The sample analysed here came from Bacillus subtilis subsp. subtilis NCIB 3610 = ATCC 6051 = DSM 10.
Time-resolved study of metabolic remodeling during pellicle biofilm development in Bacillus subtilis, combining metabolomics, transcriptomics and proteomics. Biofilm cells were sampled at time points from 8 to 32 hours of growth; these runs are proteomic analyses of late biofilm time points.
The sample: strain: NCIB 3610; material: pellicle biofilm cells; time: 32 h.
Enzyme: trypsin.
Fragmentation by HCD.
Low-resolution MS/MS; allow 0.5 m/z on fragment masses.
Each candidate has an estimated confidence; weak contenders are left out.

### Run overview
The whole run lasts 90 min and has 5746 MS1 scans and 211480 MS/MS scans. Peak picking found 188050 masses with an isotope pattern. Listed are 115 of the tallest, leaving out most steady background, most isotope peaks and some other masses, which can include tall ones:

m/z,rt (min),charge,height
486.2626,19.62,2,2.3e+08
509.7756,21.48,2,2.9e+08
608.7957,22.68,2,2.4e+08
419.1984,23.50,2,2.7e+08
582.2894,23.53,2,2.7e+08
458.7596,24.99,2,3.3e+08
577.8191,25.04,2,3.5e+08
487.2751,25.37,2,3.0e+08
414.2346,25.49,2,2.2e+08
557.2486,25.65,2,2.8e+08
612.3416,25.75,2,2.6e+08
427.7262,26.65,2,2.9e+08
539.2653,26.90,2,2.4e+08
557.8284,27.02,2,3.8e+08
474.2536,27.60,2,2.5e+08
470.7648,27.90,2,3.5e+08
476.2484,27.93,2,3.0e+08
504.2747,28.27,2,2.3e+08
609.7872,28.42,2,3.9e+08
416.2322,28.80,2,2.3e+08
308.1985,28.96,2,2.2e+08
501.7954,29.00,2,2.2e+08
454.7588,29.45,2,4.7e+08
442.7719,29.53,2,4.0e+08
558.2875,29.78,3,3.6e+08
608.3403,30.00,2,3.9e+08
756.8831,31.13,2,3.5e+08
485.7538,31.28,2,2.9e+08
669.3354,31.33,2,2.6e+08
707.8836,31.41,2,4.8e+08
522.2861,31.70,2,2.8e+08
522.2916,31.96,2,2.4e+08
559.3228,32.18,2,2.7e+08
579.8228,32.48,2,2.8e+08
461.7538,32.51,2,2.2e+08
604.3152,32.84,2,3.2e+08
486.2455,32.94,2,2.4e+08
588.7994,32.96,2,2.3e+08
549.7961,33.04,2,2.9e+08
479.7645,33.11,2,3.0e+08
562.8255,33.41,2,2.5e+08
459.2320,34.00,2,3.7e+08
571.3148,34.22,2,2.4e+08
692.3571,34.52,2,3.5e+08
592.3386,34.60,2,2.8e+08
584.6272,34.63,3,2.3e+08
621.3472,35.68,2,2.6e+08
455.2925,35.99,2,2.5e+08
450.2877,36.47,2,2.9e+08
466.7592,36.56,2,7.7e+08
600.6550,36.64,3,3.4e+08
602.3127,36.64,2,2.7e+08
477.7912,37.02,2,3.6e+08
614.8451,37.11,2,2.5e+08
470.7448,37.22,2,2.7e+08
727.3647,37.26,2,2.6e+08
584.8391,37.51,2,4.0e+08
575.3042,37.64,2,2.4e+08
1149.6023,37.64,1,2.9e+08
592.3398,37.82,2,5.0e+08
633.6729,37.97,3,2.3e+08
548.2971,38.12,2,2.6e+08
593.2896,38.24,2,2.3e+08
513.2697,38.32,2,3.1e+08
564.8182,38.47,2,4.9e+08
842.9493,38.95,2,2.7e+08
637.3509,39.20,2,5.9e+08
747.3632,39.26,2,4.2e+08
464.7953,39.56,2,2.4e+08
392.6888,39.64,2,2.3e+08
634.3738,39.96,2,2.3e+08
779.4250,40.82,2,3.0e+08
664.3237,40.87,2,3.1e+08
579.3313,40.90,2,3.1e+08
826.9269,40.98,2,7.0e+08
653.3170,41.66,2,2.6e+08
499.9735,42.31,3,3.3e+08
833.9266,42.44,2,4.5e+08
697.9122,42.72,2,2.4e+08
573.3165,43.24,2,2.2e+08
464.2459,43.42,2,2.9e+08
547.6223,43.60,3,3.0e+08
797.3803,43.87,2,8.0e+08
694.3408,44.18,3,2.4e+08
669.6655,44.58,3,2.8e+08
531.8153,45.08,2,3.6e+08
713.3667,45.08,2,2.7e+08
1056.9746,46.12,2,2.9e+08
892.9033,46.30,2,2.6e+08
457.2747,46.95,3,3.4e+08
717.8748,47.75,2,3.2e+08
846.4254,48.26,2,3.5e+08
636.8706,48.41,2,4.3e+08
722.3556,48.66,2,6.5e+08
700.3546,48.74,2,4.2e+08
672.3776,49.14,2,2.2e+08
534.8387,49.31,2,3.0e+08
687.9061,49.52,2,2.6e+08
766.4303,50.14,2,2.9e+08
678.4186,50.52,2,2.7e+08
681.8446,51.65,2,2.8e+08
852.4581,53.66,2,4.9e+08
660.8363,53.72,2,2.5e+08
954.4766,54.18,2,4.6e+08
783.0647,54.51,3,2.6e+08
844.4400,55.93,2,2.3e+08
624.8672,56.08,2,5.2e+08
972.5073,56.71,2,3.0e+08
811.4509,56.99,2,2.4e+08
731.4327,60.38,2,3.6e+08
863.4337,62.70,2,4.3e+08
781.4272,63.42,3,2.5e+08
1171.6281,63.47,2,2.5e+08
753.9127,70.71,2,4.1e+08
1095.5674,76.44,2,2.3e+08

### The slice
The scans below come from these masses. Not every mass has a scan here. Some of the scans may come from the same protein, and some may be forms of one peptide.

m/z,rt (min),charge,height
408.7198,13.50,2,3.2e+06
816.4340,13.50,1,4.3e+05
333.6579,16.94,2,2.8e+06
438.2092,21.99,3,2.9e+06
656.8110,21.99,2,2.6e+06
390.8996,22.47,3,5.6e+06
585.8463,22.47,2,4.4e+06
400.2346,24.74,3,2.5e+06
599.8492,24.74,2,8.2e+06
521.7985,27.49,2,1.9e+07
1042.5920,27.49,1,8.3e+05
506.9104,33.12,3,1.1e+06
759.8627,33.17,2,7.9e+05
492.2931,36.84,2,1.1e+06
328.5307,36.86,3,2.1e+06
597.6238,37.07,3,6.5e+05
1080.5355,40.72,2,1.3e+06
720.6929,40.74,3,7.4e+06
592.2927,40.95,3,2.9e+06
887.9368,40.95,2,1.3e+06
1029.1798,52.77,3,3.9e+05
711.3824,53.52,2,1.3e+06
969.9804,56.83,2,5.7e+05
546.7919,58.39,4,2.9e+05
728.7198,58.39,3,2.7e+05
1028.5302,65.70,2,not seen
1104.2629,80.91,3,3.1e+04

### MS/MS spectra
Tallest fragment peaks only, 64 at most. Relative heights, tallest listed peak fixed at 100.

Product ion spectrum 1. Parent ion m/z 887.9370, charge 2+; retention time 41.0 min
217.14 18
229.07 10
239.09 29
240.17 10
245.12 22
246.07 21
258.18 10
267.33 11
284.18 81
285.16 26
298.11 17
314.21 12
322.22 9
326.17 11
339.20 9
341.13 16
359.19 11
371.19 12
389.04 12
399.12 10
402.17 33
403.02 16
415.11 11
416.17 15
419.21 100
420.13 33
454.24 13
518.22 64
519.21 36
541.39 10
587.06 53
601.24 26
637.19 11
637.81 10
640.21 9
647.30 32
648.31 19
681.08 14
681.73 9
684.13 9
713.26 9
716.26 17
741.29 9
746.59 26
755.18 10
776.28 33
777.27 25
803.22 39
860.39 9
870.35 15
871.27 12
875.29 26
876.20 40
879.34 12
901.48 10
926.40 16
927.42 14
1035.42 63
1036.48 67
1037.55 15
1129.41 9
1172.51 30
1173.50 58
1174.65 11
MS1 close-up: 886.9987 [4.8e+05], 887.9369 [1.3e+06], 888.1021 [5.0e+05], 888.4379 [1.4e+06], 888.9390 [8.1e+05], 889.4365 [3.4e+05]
Match: GIIMSTHC(cam)VEEVPFR (almost certain, 99%)
Protein: UPF0302 protein YpiB (ypiB, P54390)
Peak labels: y3 419.21 | b3 284.18 | y4 518.22 | y8 1035.42 | y9++ 587.06 | y13++ 803.22 | y3-NH3 402.17 | y3 isotope 420.13 | y6 776.28 | y5 647.30 | y9 1172.51 | y7 875.29 | b4 415.11 | y2 322.22

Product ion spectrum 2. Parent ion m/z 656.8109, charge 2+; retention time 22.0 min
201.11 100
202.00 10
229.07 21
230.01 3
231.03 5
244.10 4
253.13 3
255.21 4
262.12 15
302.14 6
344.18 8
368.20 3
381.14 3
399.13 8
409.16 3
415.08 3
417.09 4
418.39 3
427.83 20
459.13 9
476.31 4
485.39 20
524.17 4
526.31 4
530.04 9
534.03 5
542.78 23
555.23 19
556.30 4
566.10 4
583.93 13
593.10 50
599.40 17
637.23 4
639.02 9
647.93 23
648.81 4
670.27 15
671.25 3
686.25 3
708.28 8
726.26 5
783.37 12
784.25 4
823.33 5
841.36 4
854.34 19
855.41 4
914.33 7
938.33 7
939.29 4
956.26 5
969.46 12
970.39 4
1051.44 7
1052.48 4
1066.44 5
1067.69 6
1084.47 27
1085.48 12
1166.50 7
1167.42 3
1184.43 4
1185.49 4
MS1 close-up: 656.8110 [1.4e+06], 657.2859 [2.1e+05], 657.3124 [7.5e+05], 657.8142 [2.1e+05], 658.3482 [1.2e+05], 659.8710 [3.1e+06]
Match: DIDDALDRHDK (almost certain, 99%)
Protein: UPF0302 protein YpiB (ypiB, P54390)
Peak labels: a2 201.11 | y9 1084.47 | parent-H2O++ 647.93 | y9++ 542.78 | b2 229.07 | y7++ 427.83 | y8++ 485.39 | y4 555.23 | y7 854.34 | y10++ 599.40 | y2 262.12 | y5 670.27 | b10++ 583.93 | y9 isotope 1085.48 | y6 783.37 | y8 969.46 | b4 459.13 | b5 530.04 | b3 344.18 | y3 399.13 | b9 1051.44 | b10 1166.50 | b8 914.33 | y9-H2O 1066.44 | y7 isotope 855.41 | y8 isotope 970.39 | b9 isotope 1052.48 | y6 isotope 784.25 | y4 isotope 556.30 | y2-H2O 244.10 | y5 isotope 671.25 | b10 isotope 1167.42 | y3-H2O 381.14

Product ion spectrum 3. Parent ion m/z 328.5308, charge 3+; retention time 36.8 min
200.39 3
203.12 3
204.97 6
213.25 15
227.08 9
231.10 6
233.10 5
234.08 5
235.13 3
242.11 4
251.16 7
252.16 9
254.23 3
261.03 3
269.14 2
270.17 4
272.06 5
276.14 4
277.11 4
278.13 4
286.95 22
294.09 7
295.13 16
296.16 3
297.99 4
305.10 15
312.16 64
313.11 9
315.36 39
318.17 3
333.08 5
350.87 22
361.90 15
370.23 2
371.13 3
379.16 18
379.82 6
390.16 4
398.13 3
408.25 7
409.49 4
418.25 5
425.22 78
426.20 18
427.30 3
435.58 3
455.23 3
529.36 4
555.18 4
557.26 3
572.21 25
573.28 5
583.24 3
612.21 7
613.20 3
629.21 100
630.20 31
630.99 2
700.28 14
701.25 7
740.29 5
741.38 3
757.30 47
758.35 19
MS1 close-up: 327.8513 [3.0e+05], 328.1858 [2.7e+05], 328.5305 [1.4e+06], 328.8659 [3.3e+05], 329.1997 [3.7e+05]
Match: LLGAGFLHR (almost certain, 99%)
Protein: Uncharacterized HTH-type transcriptional regulator YhjH (yhjH, Q796S4)
Peak labels: y5 629.21 | y3 425.22 | y2 312.16 | y7 757.30 | y5++ 315.36 | y5 isotope 630.20 | y4 572.21 | y6++ 350.87 | y4++ 286.95 | y7 isotope 758.35 | y3 isotope 426.20 | y7++ 379.16 | y2-NH3 295.13 | y3++ 213.25 | y6 700.28 | b2 227.08 | y2-H2O 294.09 | y6 isotope 701.25 | y4 isotope 573.28

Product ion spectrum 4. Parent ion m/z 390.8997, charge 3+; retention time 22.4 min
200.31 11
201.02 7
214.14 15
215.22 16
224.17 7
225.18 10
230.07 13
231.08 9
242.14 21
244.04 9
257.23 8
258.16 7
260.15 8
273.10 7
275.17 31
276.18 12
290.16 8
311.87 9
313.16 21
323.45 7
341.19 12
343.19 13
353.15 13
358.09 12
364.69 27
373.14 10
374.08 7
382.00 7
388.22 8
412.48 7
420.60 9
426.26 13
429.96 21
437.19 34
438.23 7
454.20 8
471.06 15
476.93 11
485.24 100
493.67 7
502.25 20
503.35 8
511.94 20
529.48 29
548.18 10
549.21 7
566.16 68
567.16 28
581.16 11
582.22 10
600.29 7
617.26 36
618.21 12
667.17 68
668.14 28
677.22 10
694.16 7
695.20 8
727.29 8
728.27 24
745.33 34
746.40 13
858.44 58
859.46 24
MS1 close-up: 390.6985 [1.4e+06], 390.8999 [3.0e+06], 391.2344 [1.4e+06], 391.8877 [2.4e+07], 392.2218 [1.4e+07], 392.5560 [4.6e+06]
Match: IAQLQDNIKK (almost certain, 99%)
Protein: Uncharacterized protein YceH (yceH, O34833)
Peak labels: y7 858.44 | y5 617.26 | y6 745.33 | y2 275.17 | y9++ 529.48 | y7 isotope 859.46 | b3 313.16 | y7++ 429.96 | y4 502.25 | b4 426.26 | y6 isotope 746.40 | y5 isotope 618.21 | y6++ 373.14 | y3 388.22 | y4 isotope 503.35 | y8++ 493.67 | y5-NH3 600.29

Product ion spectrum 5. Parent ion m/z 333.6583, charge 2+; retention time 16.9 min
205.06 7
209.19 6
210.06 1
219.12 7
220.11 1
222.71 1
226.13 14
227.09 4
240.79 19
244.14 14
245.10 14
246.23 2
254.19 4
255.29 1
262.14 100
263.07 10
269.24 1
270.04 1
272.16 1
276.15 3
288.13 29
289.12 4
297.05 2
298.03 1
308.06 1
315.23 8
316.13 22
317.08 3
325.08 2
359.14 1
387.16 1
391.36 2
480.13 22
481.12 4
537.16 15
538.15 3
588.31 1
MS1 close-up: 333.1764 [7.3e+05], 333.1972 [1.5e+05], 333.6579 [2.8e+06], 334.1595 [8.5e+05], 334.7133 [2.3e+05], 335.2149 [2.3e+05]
Match: none found

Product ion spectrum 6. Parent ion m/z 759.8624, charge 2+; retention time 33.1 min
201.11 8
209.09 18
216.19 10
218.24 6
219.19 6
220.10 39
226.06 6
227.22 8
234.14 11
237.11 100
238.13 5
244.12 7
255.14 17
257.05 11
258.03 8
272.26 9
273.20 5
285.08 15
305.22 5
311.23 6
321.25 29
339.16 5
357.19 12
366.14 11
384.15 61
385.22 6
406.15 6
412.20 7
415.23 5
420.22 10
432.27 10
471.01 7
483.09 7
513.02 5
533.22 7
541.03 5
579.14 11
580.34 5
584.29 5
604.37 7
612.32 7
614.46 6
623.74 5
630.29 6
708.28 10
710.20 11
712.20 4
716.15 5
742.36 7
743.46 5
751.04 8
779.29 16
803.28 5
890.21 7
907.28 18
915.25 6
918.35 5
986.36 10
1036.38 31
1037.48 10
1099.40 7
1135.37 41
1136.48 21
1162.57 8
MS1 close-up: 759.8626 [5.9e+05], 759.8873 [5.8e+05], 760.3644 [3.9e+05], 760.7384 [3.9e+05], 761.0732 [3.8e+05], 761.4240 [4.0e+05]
Match: VHFVEQAEFC(cam)PR (almost certain, 99%)
Protein: UPF0302 protein YpiB (ypiB, P54390)
Peak labels: b2 237.11 | b3 384.15 | y9 1135.37 | y8 1036.38 | y9 isotope 1136.48 | y7 907.28 | a2 209.09 | y2-NH3 255.14 | y6 779.29 | b3-H2O 366.14 | y4 579.14 | y11++ 710.20 | y5 708.28 | y8 isotope 1037.48 | y3 432.27 | y2 272.26 | b4 483.09 | b5 612.32 | b3 isotope 385.22 | b2-H2O 219.19 | a5 584.29 | y4 isotope 580.34 | y3-NH3 415.23

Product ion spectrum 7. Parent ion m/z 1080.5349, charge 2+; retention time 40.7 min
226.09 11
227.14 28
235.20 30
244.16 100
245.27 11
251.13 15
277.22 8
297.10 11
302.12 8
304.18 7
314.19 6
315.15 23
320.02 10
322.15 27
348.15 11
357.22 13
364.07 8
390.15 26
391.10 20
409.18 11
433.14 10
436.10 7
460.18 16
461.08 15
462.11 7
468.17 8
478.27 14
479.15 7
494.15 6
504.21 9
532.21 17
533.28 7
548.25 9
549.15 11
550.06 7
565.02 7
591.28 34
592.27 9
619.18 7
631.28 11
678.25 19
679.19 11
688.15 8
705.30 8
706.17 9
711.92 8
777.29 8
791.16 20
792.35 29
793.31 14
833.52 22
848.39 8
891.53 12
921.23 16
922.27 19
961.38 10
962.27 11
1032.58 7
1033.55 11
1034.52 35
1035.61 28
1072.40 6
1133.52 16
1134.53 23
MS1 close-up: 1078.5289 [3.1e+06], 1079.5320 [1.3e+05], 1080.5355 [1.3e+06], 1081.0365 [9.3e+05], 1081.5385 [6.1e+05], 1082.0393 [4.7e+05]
Match: SAYSSPEYAAVLESNPHIPK (almost certain, 99%)
Protein: UPF0302 protein YpiB (ypiB, P54390)
Peak labels: y2 244.16 | y9 1034.52 | y5 591.28 | y7 792.35 | y9 isotope 1035.61 | b3 322.15 | y10 1133.52 | y7 isotope 793.31 | y3 357.22 | b4 409.18 | y2-H2O 226.09 | y5 isotope 592.27 | a5 468.17 | y6 705.30 | b3-H2O 304.18 | y4 494.15

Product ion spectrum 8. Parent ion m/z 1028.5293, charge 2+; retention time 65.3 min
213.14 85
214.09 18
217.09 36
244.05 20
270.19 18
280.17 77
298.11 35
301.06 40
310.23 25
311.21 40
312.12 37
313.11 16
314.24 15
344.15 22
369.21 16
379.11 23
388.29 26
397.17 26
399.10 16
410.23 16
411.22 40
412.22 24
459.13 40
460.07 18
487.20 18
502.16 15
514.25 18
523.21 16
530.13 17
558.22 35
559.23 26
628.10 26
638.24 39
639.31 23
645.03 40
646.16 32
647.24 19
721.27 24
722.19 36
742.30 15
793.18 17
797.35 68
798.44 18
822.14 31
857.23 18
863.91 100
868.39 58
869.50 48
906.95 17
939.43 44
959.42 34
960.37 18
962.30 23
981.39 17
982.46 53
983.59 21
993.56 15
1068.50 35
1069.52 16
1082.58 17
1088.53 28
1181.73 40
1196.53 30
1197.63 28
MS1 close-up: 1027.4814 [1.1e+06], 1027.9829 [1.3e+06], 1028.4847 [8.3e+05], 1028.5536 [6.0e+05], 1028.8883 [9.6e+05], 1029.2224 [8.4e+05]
Match: DQGLAEQILEHAISTFQR (highly likely, 90%)
Protein: UPF0302 protein YpiB (ypiB, P54390)
Peak labels: b3 301.06 | y5 638.24 | y12++ 722.19 | y8 959.42 | y14++ or y7 822.14 | y9 1088.53 | b4-NH3 397.17 | b2 244.05 | y8 isotope 960.37 | y16++ 906.95 | b7 742.30

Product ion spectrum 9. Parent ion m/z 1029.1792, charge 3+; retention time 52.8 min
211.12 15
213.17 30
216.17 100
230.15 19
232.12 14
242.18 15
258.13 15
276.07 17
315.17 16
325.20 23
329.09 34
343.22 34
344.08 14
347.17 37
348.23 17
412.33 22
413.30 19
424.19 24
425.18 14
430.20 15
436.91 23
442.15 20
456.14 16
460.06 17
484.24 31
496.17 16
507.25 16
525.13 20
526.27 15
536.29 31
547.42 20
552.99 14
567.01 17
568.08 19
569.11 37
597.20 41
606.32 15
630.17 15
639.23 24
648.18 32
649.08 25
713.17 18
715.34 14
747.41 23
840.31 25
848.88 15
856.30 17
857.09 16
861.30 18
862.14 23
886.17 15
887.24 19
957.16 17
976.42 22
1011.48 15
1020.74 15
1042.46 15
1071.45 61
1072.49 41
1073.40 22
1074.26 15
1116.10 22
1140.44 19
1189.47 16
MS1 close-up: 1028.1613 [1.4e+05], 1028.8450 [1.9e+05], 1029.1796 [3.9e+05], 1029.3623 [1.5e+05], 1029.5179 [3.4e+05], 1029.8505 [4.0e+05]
Match: SQLTMTEIHVLSC(cam)VGDNEPINVTSIAEK (almost certain, 99%)
Protein: Uncharacterized HTH-type transcriptional regulator YhjH (yhjH, Q796S4)
Peak labels: b2 216.17 | y10 1071.45 | y10 isotope 1072.49 | y3 347.17 | b3 329.09 | y6 648.18 | y10++ 536.29 | y7 747.41 | y5 547.42 | b10 1140.44 | y8 861.30 | y4 460.06 | y2 276.07 | y2-H2O 258.13 | b4 430.20 | y13++ 715.34

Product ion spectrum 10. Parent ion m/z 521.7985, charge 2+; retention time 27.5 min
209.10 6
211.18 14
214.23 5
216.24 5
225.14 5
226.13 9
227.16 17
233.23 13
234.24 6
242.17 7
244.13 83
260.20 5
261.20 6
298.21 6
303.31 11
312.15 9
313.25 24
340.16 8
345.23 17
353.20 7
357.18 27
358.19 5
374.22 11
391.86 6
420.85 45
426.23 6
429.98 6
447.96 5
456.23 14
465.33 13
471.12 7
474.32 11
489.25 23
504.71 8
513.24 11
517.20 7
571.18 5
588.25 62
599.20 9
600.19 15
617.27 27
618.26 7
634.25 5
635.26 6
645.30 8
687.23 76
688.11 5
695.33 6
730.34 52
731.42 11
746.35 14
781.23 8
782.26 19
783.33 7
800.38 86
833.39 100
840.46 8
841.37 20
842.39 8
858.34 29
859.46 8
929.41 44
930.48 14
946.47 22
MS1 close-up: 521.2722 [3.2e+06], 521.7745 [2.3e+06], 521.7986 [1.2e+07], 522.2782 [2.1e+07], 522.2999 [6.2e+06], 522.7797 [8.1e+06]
Compared with scan 4, the neutral mass is about 128.09 Da lighter. The peaks in common include scan 4's b3 and b4. Shifted by that mass: scan 4's y3 to 260.20 (y2 here), y4 to 374.22 (y3 here), y5 to 489.25 (y4 here), y6 to 617.27 (y5 here), y7 to 730.34 (y6 here).
Match: IAQLQDNIK (almost certain, 99%)
Protein: Uncharacterized protein YceH (yceH, O34833)
Peak labels: y6 730.34 | y7-H2O++ 420.85 | y8 929.41 | y7 858.34 | y3-NH3 357.18 | y5 617.27 | b3 313.25 | y4 489.25 | y7-NH3 841.37 | y8 isotope 930.48 | y8++ 465.33 | y6 isotope 731.42 | y3 374.22 | y7 isotope 859.46 | y7-NH3 isotope 842.39 | b7 783.33 | y5 isotope 618.26 | y2-H2O 242.17 | y4-H2O 471.12 | b4 426.23 | y3-NH3 isotope 358.19 | y2 260.20

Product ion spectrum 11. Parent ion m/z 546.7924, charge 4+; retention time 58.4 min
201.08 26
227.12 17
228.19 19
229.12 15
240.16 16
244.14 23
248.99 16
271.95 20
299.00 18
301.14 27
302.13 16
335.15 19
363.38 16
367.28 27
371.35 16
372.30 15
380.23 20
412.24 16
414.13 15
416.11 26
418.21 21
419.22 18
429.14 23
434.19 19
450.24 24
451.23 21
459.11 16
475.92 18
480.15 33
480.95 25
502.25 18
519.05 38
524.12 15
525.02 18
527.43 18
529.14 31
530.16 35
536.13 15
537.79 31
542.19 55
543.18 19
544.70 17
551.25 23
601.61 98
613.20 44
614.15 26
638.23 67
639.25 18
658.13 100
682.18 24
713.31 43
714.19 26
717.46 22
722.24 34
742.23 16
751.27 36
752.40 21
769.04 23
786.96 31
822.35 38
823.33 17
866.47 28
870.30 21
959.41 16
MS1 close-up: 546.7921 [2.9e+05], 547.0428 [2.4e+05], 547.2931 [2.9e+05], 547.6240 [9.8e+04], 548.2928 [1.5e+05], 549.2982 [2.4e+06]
Relative to scan 8, the neutral mass is about 128.10 Da heavier. Shared peaks include that scan's y5, y8 and y12++. Moved by the same mass: scan 8's b3 to 429.14 (b4 here), b7 to 870.30 (b8 here).
Match: KDQGLAEQILEHAISTFQR (almost certain, 99%)
Protein: UPF0302 protein YpiB (ypiB, P54390)
Peak labels: y11++ 658.13 | y10++ 601.61 | y5 638.23 | b5 542.19 | b6 or b11++ 613.20 | y7 822.35 | y6 751.27 | y12++ 722.24 | y8++ 480.15 | y3 450.24 | b2 244.14 | b4 429.14 | y4 551.25 | b13++ 717.46 | b8 870.30 | y6 isotope 752.40 | b5 isotope 543.18 | y5 isotope 639.25 | y7 isotope 823.33 | y9++ 544.70 | y8 959.41 | b7 742.23

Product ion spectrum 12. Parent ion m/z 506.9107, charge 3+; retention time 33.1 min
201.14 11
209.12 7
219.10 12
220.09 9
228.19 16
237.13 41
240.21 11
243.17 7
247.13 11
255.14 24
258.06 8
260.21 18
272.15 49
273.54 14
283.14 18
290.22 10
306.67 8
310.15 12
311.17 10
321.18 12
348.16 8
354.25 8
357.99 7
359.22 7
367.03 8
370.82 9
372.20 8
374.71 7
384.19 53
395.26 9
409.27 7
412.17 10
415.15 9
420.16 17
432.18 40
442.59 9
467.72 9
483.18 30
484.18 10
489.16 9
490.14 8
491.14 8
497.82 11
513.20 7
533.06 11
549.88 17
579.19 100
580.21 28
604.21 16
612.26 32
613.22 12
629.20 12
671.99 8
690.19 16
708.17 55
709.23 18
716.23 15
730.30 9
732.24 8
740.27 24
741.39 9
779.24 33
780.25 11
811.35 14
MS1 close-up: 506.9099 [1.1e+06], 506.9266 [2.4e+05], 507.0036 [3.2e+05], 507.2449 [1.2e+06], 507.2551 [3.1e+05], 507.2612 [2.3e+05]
Same neutral mass as scan 6, in a different charge state and at about the same time. Recurring here: that scan's b3, b4, b5, y2, y3, y4, y5 and y6.
Match: VHFVEQAEFC(cam)PR (almost certain, 99%)
Protein: UPF0302 protein YpiB (ypiB, P54390)
Peak labels: y4 579.19 | y5 708.17 | b3 384.19 | y2 272.15 | b2 237.13 | y3 432.18 | y6 779.24 | b5 612.26 | b4 483.18 | y4 isotope 580.21 | y2-NH3 255.14 | b6 740.27 | y5 isotope 709.23 | b7 811.35 | b5 isotope 613.22 | b2-H2O 219.10 | y6 isotope 780.25 | y4++ 290.22 | b4 isotope 484.18 | b6++ 370.82 | y3-NH3 415.15 | b6 isotope 741.39 | b5++ 306.67 | a2 209.12

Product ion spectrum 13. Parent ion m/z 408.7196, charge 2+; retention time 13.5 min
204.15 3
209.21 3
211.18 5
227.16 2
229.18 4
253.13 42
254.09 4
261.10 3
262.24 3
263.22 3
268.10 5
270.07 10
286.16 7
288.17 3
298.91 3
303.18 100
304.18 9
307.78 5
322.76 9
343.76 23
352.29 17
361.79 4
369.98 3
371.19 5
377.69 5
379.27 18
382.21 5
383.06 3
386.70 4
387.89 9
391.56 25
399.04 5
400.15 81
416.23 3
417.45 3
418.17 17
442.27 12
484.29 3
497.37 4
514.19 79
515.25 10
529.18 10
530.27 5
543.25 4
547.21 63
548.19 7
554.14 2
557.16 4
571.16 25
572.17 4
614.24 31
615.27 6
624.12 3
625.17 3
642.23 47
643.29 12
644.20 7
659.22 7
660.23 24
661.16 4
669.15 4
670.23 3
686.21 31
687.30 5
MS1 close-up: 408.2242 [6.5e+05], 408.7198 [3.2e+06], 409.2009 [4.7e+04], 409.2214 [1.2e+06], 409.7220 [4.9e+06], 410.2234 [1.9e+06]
Match: LREDGAR (almost certain, 99%)
Protein: Uncharacterized protein YceH (yceH, O34833)
Peak labels: y3 303.18 | b4 514.19 | y5 547.21 | b6 642.23 | b2-NH3 253.13 | b5 571.16 | y6++ 352.29 | y4 418.17 | b6 isotope 643.29 | y5-H2O 529.18 | b2 270.07 | b4 isotope 515.25 | y5 isotope 548.19 | b3-NH3 382.21 | a3 371.19 | y5-H2O isotope 530.27 | b5 isotope 572.17

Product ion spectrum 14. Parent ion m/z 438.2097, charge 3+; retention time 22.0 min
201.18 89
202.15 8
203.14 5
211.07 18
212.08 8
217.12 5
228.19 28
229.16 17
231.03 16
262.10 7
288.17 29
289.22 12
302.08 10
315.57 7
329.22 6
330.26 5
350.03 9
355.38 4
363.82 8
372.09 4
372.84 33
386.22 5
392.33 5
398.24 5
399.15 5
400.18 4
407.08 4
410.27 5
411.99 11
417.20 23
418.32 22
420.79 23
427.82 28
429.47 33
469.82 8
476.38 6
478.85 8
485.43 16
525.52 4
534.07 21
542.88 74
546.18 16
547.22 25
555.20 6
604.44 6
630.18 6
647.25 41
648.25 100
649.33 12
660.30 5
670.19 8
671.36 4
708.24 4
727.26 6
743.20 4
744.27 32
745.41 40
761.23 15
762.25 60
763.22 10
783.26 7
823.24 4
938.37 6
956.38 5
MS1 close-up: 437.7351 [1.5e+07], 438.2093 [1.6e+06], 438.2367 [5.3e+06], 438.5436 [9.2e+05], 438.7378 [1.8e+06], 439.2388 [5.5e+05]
The same neutral mass as scan 2, in a different charge state and at about the same time. The peaks in common include that scan's y2, y4, y5, y7++, y8++ and y9++.
Match: DIDDALDRHDK (almost certain, 99%)
Protein: UPF0302 protein YpiB (ypiB, P54390)
Peak labels: a2 201.18 | y9++ 542.88 | y7++ 427.82 | b2-H2O 211.07 | y8++ 485.43 | y5 670.19 | y2 262.10 | y4 555.20 | y6++ 392.33 | y5 isotope 671.36

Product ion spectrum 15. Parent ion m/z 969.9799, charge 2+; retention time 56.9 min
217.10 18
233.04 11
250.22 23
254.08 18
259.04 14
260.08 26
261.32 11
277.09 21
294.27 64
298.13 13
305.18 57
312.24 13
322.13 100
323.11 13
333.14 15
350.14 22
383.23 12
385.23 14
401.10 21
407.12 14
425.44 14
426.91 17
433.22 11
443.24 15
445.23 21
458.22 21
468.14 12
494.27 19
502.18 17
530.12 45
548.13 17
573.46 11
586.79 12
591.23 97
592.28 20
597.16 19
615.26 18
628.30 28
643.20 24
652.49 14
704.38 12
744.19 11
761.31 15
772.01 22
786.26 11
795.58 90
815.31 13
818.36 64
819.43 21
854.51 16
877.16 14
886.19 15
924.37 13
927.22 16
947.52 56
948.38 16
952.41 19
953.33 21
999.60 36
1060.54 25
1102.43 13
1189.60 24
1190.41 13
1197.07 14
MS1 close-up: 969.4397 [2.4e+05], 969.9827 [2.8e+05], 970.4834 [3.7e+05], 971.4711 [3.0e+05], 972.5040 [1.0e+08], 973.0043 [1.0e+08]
Match: WYPSSEEIEGGLPSIFK (almost certain, 99%)
Protein: Uncharacterized HTH-type transcriptional regulator YhjH (yhjH, Q796S4)
Peak labels: a2 322.13 | y5 591.23 | y15++ 795.58 | y8 818.36 | y2 294.27 | y9 947.52 | y10 1060.54 | y11 1189.60 | b2 350.14 | y2-NH3 277.09 | y8 isotope 819.43 | y5 isotope 592.28 | y4 494.27 | y9 isotope 948.38 | y7 761.31 | y3 407.12 | y16++ 877.16 | y11 isotope 1190.41 | y6 704.38

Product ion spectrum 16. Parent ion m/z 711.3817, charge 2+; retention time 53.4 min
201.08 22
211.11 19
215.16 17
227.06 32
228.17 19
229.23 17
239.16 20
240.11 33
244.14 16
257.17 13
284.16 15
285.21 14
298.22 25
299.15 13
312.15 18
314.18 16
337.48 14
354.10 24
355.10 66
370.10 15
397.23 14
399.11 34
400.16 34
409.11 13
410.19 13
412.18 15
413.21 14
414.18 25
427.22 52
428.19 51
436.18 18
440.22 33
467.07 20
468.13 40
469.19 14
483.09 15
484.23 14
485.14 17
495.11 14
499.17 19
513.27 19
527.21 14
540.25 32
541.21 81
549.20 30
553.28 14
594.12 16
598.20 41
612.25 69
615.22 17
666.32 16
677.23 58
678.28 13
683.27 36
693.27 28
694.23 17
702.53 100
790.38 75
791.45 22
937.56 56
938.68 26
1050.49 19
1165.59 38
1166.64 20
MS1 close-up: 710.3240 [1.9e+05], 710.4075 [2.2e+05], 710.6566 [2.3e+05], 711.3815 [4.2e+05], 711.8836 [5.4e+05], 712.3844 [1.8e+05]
Match: QQDLFIQLNFR (almost certain, 99%)
Protein: UPF0302 protein YpiB (ypiB, P54390)
Peak labels: parent-H2O++ 702.53 | y6 790.38 | b3-NH3 355.10 | y5 677.23 | y7 937.56 | b4-NH3 468.13 | y9 1165.59 | b2-NH3 240.11 | y4 549.20 | y7 isotope 938.68 | b3-H2O 354.10 | y6 isotope 791.45 | b2-H2O 239.16 | b4-H2O 467.07 | y9 isotope 1166.64 | y8 1050.49 | y3 436.18 | b4 485.14 | b5-NH3 615.22 | b4-NH3 isotope 469.19 | y5 isotope 678.28 | b2 257.17

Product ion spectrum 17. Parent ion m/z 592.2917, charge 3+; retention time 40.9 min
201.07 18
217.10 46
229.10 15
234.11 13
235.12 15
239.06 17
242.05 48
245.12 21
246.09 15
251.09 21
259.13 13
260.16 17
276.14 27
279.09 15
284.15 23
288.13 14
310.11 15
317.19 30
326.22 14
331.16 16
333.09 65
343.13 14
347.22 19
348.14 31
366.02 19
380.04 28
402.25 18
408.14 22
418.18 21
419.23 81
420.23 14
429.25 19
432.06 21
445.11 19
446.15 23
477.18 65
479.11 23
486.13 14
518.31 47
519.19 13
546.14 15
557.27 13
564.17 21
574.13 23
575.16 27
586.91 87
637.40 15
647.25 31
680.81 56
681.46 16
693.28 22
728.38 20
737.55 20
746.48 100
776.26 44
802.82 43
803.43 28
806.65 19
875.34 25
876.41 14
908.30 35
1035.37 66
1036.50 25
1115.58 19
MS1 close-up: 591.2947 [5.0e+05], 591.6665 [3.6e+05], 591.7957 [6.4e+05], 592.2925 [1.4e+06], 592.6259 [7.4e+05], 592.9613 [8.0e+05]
The same neutral mass as scan 1, in a different charge state and at about the same time. Shared peaks include scan 1's b3, y3, y5, y6, y7, y8, y9++ and y13++.
Match: GIIMSTHC(cam)VEEVPFR (almost certain, 99%)
Protein: UPF0302 protein YpiB (ypiB, P54390)
Peak labels: y12++ 746.48 | y9++ 586.91 | y3 419.23 | y8 1035.37 | y11++ 680.81 | y4 or y8++ 518.31 | y6 776.26 | y13++ 802.82 | y5 647.25 | y8 isotope 1036.50 | y7 875.34 | b3 284.15 | y10++ 637.40 | y7 isotope 876.41 | y3 isotope 420.23

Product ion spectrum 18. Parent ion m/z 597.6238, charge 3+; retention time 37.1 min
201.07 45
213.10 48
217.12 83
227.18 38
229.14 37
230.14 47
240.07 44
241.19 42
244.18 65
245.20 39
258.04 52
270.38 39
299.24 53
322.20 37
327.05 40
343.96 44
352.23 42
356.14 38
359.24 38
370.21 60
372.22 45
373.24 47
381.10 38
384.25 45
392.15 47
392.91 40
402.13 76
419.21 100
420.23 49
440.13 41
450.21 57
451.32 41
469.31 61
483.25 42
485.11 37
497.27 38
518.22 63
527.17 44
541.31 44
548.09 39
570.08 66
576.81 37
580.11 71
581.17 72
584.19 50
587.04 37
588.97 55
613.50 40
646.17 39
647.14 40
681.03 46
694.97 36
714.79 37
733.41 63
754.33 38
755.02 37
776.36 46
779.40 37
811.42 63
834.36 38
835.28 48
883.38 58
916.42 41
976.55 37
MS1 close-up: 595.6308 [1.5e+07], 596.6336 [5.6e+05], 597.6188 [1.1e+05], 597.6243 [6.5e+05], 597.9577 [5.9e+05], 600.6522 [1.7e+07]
Relative to scan 1, this peptide measures about 15.99 Da heavier. Recurring here: that scan's y2, y3, y5, y6 and y9++.
Match: GIIM(ox)STHC(cam)VEEVPFR (highly likely, 90%)
Protein: UPF0302 protein YpiB (ypiB, P54390)
Peak labels: y3 419.21 | y6 776.36 | y11++ 681.03 | b8 916.42 | y5 647.14 | y12++ 754.33 | y2 322.20 | y9++ 587.04

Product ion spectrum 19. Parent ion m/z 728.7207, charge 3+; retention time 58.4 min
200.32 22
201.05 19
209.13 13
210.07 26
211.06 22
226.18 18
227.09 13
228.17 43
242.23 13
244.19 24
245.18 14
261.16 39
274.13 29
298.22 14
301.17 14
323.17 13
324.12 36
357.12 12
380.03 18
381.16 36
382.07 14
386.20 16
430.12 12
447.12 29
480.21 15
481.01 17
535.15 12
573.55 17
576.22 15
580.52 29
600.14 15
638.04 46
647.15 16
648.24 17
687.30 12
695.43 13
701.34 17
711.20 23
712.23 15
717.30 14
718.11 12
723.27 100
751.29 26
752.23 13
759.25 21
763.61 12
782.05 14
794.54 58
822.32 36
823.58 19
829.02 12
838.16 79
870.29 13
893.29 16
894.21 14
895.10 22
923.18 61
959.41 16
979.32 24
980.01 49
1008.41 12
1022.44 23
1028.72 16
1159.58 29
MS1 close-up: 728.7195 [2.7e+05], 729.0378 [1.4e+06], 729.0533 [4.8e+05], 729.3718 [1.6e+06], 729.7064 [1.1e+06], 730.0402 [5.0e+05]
The same neutral mass as scan 11, in a different charge state and at about the same time. Shared peaks include that scan's b2, b8, b13++, y5, y6, y7, y8 and y8++.
Match: KDQGLAEQILEHAISTFQR (highly likely, 90%)
Protein: UPF0302 protein YpiB (ypiB, P54390)
Peak labels: y5 638.04 | y7 822.32 | y6 751.29 | b2 244.19 | y18++ 1028.72 | y8 959.41 | y8++ 480.21 | b13++ 717.30 | y6 isotope 752.23 | b8 870.29

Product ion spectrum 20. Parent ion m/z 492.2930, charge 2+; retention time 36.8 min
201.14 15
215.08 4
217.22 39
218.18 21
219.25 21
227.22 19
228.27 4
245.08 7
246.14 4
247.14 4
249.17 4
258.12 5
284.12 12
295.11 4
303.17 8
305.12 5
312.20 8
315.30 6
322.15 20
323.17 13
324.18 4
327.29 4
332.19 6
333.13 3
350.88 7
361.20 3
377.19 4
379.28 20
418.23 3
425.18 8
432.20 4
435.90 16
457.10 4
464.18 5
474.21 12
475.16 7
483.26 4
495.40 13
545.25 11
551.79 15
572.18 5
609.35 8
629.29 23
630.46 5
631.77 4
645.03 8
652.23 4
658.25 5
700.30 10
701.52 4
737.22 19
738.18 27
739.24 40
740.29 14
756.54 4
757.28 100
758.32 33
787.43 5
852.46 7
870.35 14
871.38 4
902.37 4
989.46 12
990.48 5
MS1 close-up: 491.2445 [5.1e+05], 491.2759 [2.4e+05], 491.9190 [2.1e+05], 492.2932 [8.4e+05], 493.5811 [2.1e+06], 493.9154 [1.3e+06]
The same neutral mass as scan 3, in a different charge state and at about the same time. The peaks in common include scan 3's b2, y2, y3, y4, y5, y6, y7 and y7++.
Match: LLGAGFLHR (almost certain, 99%)
Protein: Uncharacterized HTH-type transcriptional regulator YhjH (yhjH, Q796S4)
Peak labels: y7 757.28 | y7 isotope 758.32 | y5 629.29 | y7++ 379.28 | b2 227.22 | y8++ 435.90 | y8 870.35 | b3 284.12 | y6 700.30 | y3 425.18 | y2 312.20 | y5 isotope 630.46 | y4 572.18 | parent-H2O++ 483.26 | y8 isotope 871.38 | y2-NH3 295.11

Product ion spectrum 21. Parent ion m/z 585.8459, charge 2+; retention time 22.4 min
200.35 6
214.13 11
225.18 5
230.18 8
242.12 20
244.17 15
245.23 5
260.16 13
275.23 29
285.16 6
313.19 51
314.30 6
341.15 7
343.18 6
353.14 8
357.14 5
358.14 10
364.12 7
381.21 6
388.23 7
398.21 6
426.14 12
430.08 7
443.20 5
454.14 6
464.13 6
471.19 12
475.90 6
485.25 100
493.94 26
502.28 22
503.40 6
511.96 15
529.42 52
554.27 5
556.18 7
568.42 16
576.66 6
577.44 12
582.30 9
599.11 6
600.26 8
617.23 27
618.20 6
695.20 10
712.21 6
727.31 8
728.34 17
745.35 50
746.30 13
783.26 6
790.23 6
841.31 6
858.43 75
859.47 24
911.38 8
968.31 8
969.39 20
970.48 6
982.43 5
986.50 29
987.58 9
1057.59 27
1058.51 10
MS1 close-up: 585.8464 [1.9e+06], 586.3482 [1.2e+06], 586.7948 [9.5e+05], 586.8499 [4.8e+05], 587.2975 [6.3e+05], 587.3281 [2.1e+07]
The same neutral mass as scan 4, at another charge and at about the same time. The peaks in common include scan 4's y2, y3, y4, y5, y6, y7, y8++ and y9++.
Match: IAQLQDNIKK (almost certain, 99%)
Protein: Uncharacterized protein YceH (yceH, O34833)
Peak labels: y4-NH3 or y8-H2O++ 485.25 | y7 858.43 | y9++ 529.42 | b3 313.19 | y6 745.35 | y8 986.50 | y2 275.23 | y9 1057.59 | y5 617.23 | y8++ 493.94 | y7 isotope 859.47 | y4 502.28 | y8-NH3 969.39 | y6-NH3 728.34 | y6 isotope 746.30 | b4 426.14 | y9 isotope 1058.51 | y8 isotope 987.58 | y5-NH3 600.26 | y6-H2O 727.31 | y3 388.23 | y8-NH3 isotope 970.48 | y5 isotope 618.20 | a3 285.16 | b7 783.26 | y4 isotope 503.40 | a4 398.21 | b5 554.27

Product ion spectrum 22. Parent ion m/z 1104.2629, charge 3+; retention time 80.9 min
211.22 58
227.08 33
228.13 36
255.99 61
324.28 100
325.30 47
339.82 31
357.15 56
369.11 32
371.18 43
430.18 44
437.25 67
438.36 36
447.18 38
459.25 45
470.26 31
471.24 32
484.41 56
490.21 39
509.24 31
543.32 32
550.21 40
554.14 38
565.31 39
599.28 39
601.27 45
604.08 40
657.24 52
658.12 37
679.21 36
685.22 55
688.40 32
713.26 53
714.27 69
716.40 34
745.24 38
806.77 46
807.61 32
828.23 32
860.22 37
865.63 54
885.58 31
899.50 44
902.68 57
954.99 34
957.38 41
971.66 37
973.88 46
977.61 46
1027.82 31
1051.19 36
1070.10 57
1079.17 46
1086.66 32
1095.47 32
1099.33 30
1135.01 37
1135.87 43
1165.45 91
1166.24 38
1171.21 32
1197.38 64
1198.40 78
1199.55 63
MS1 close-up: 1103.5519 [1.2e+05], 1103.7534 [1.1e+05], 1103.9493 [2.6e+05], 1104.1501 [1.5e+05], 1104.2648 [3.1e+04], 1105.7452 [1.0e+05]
Match: no confident match

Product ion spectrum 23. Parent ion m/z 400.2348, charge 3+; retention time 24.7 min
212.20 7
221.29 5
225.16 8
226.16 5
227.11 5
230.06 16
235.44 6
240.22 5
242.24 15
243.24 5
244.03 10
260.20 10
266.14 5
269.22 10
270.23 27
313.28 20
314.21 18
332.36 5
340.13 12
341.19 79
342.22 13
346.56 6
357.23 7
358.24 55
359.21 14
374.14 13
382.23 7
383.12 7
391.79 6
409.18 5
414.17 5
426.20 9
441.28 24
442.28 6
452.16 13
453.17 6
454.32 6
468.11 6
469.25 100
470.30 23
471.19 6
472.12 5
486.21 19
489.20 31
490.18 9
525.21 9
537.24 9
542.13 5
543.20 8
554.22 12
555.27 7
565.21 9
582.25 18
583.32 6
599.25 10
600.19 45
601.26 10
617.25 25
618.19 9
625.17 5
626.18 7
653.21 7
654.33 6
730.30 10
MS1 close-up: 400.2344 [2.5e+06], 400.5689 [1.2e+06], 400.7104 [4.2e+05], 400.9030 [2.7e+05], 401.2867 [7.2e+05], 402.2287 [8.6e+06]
Against scan 10, the neutral mass is about 156.10 Da heavier. Shared peaks include scan 10's y2, y3, y4, y5 and y6. Moved by the same mass: scan 10's b3 to 469.25 (b4 here), b4 to 582.25 (b5 here).
Match: RIAQLQDNIK (almost certain, 99%)
Protein: Uncharacterized protein YceH (yceH, O34833)
Peak labels: b4 469.25 | b3 341.19 | y4 489.20 | b2 270.23 | y5 617.25 | a4 441.28 | a3 313.28 | b5 582.25 | y3 374.14 | b4-NH3 452.16 | y2 260.20 | y6 730.30 | y4 isotope 490.18 | y5 isotope 618.19 | b5 isotope 583.32

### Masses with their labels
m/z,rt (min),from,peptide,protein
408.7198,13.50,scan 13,LREDGAR,yceH
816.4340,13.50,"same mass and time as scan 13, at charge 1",LREDGAR,yceH
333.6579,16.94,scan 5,unlabelled,-
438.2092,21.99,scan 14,DIDDALDRHDK,ypiB
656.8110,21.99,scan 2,DIDDALDRHDK,ypiB
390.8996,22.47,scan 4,IAQLQDNIKK,yceH
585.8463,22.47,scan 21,IAQLQDNIKK,yceH
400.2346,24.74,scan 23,RIAQLQDNIK,yceH
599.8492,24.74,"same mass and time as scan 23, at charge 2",RIAQLQDNIK,yceH
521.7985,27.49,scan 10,IAQLQDNIK,yceH
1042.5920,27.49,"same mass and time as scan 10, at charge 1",IAQLQDNIK,yceH
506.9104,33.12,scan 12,VHFVEQAEFC(cam)PR,ypiB
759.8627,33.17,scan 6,VHFVEQAEFC(cam)PR,ypiB
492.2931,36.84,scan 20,LLGAGFLHR,yhjH
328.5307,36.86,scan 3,LLGAGFLHR,yhjH
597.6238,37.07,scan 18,GIIM(ox)STHC(cam)VEEVPFR,ypiB
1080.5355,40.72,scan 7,SAYSSPEYAAVLESNPHIPK,ypiB
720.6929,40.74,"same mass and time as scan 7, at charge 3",SAYSSPEYAAVLESNPHIPK,ypiB
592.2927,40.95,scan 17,GIIMSTHC(cam)VEEVPFR,ypiB
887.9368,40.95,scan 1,GIIMSTHC(cam)VEEVPFR,ypiB
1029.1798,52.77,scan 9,SQLTMTEIHVLSC(cam)VGDNEPINVTSIAEK,yhjH
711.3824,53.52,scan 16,QQDLFIQLNFR,ypiB
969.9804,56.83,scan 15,WYPSSEEIEGGLPSIFK,yhjH
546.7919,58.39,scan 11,KDQGLAEQILEHAISTFQR,ypiB
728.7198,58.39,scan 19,KDQGLAEQILEHAISTFQR,ypiB
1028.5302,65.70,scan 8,DQGLAEQILEHAISTFQR,ypiB
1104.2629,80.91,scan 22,unlabelled,-

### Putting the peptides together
- Scans 1, 2, 6, 7, 8, 11, 12, 14, 16, 17, 18 and 19: 7 peptides of UPF0302 protein YpiB (ypiB, P54390). These scans cover residues 45-71, 94-124, 131-149 and 155-165 of its 179 residues.
- Scans 3, 9, 15 and 20: 3 peptides of Uncharacterized HTH-type transcriptional regulator YhjH (yhjH, Q796S4). These scans cover residues 47-74, 89-97 and 159-175 of its 175 residues.
- Scans 4, 10, 13, 21 and 23: 4 peptides of Uncharacterized protein YceH (yceH, O34833). These scans cover residues 341-358 of its 363 residues.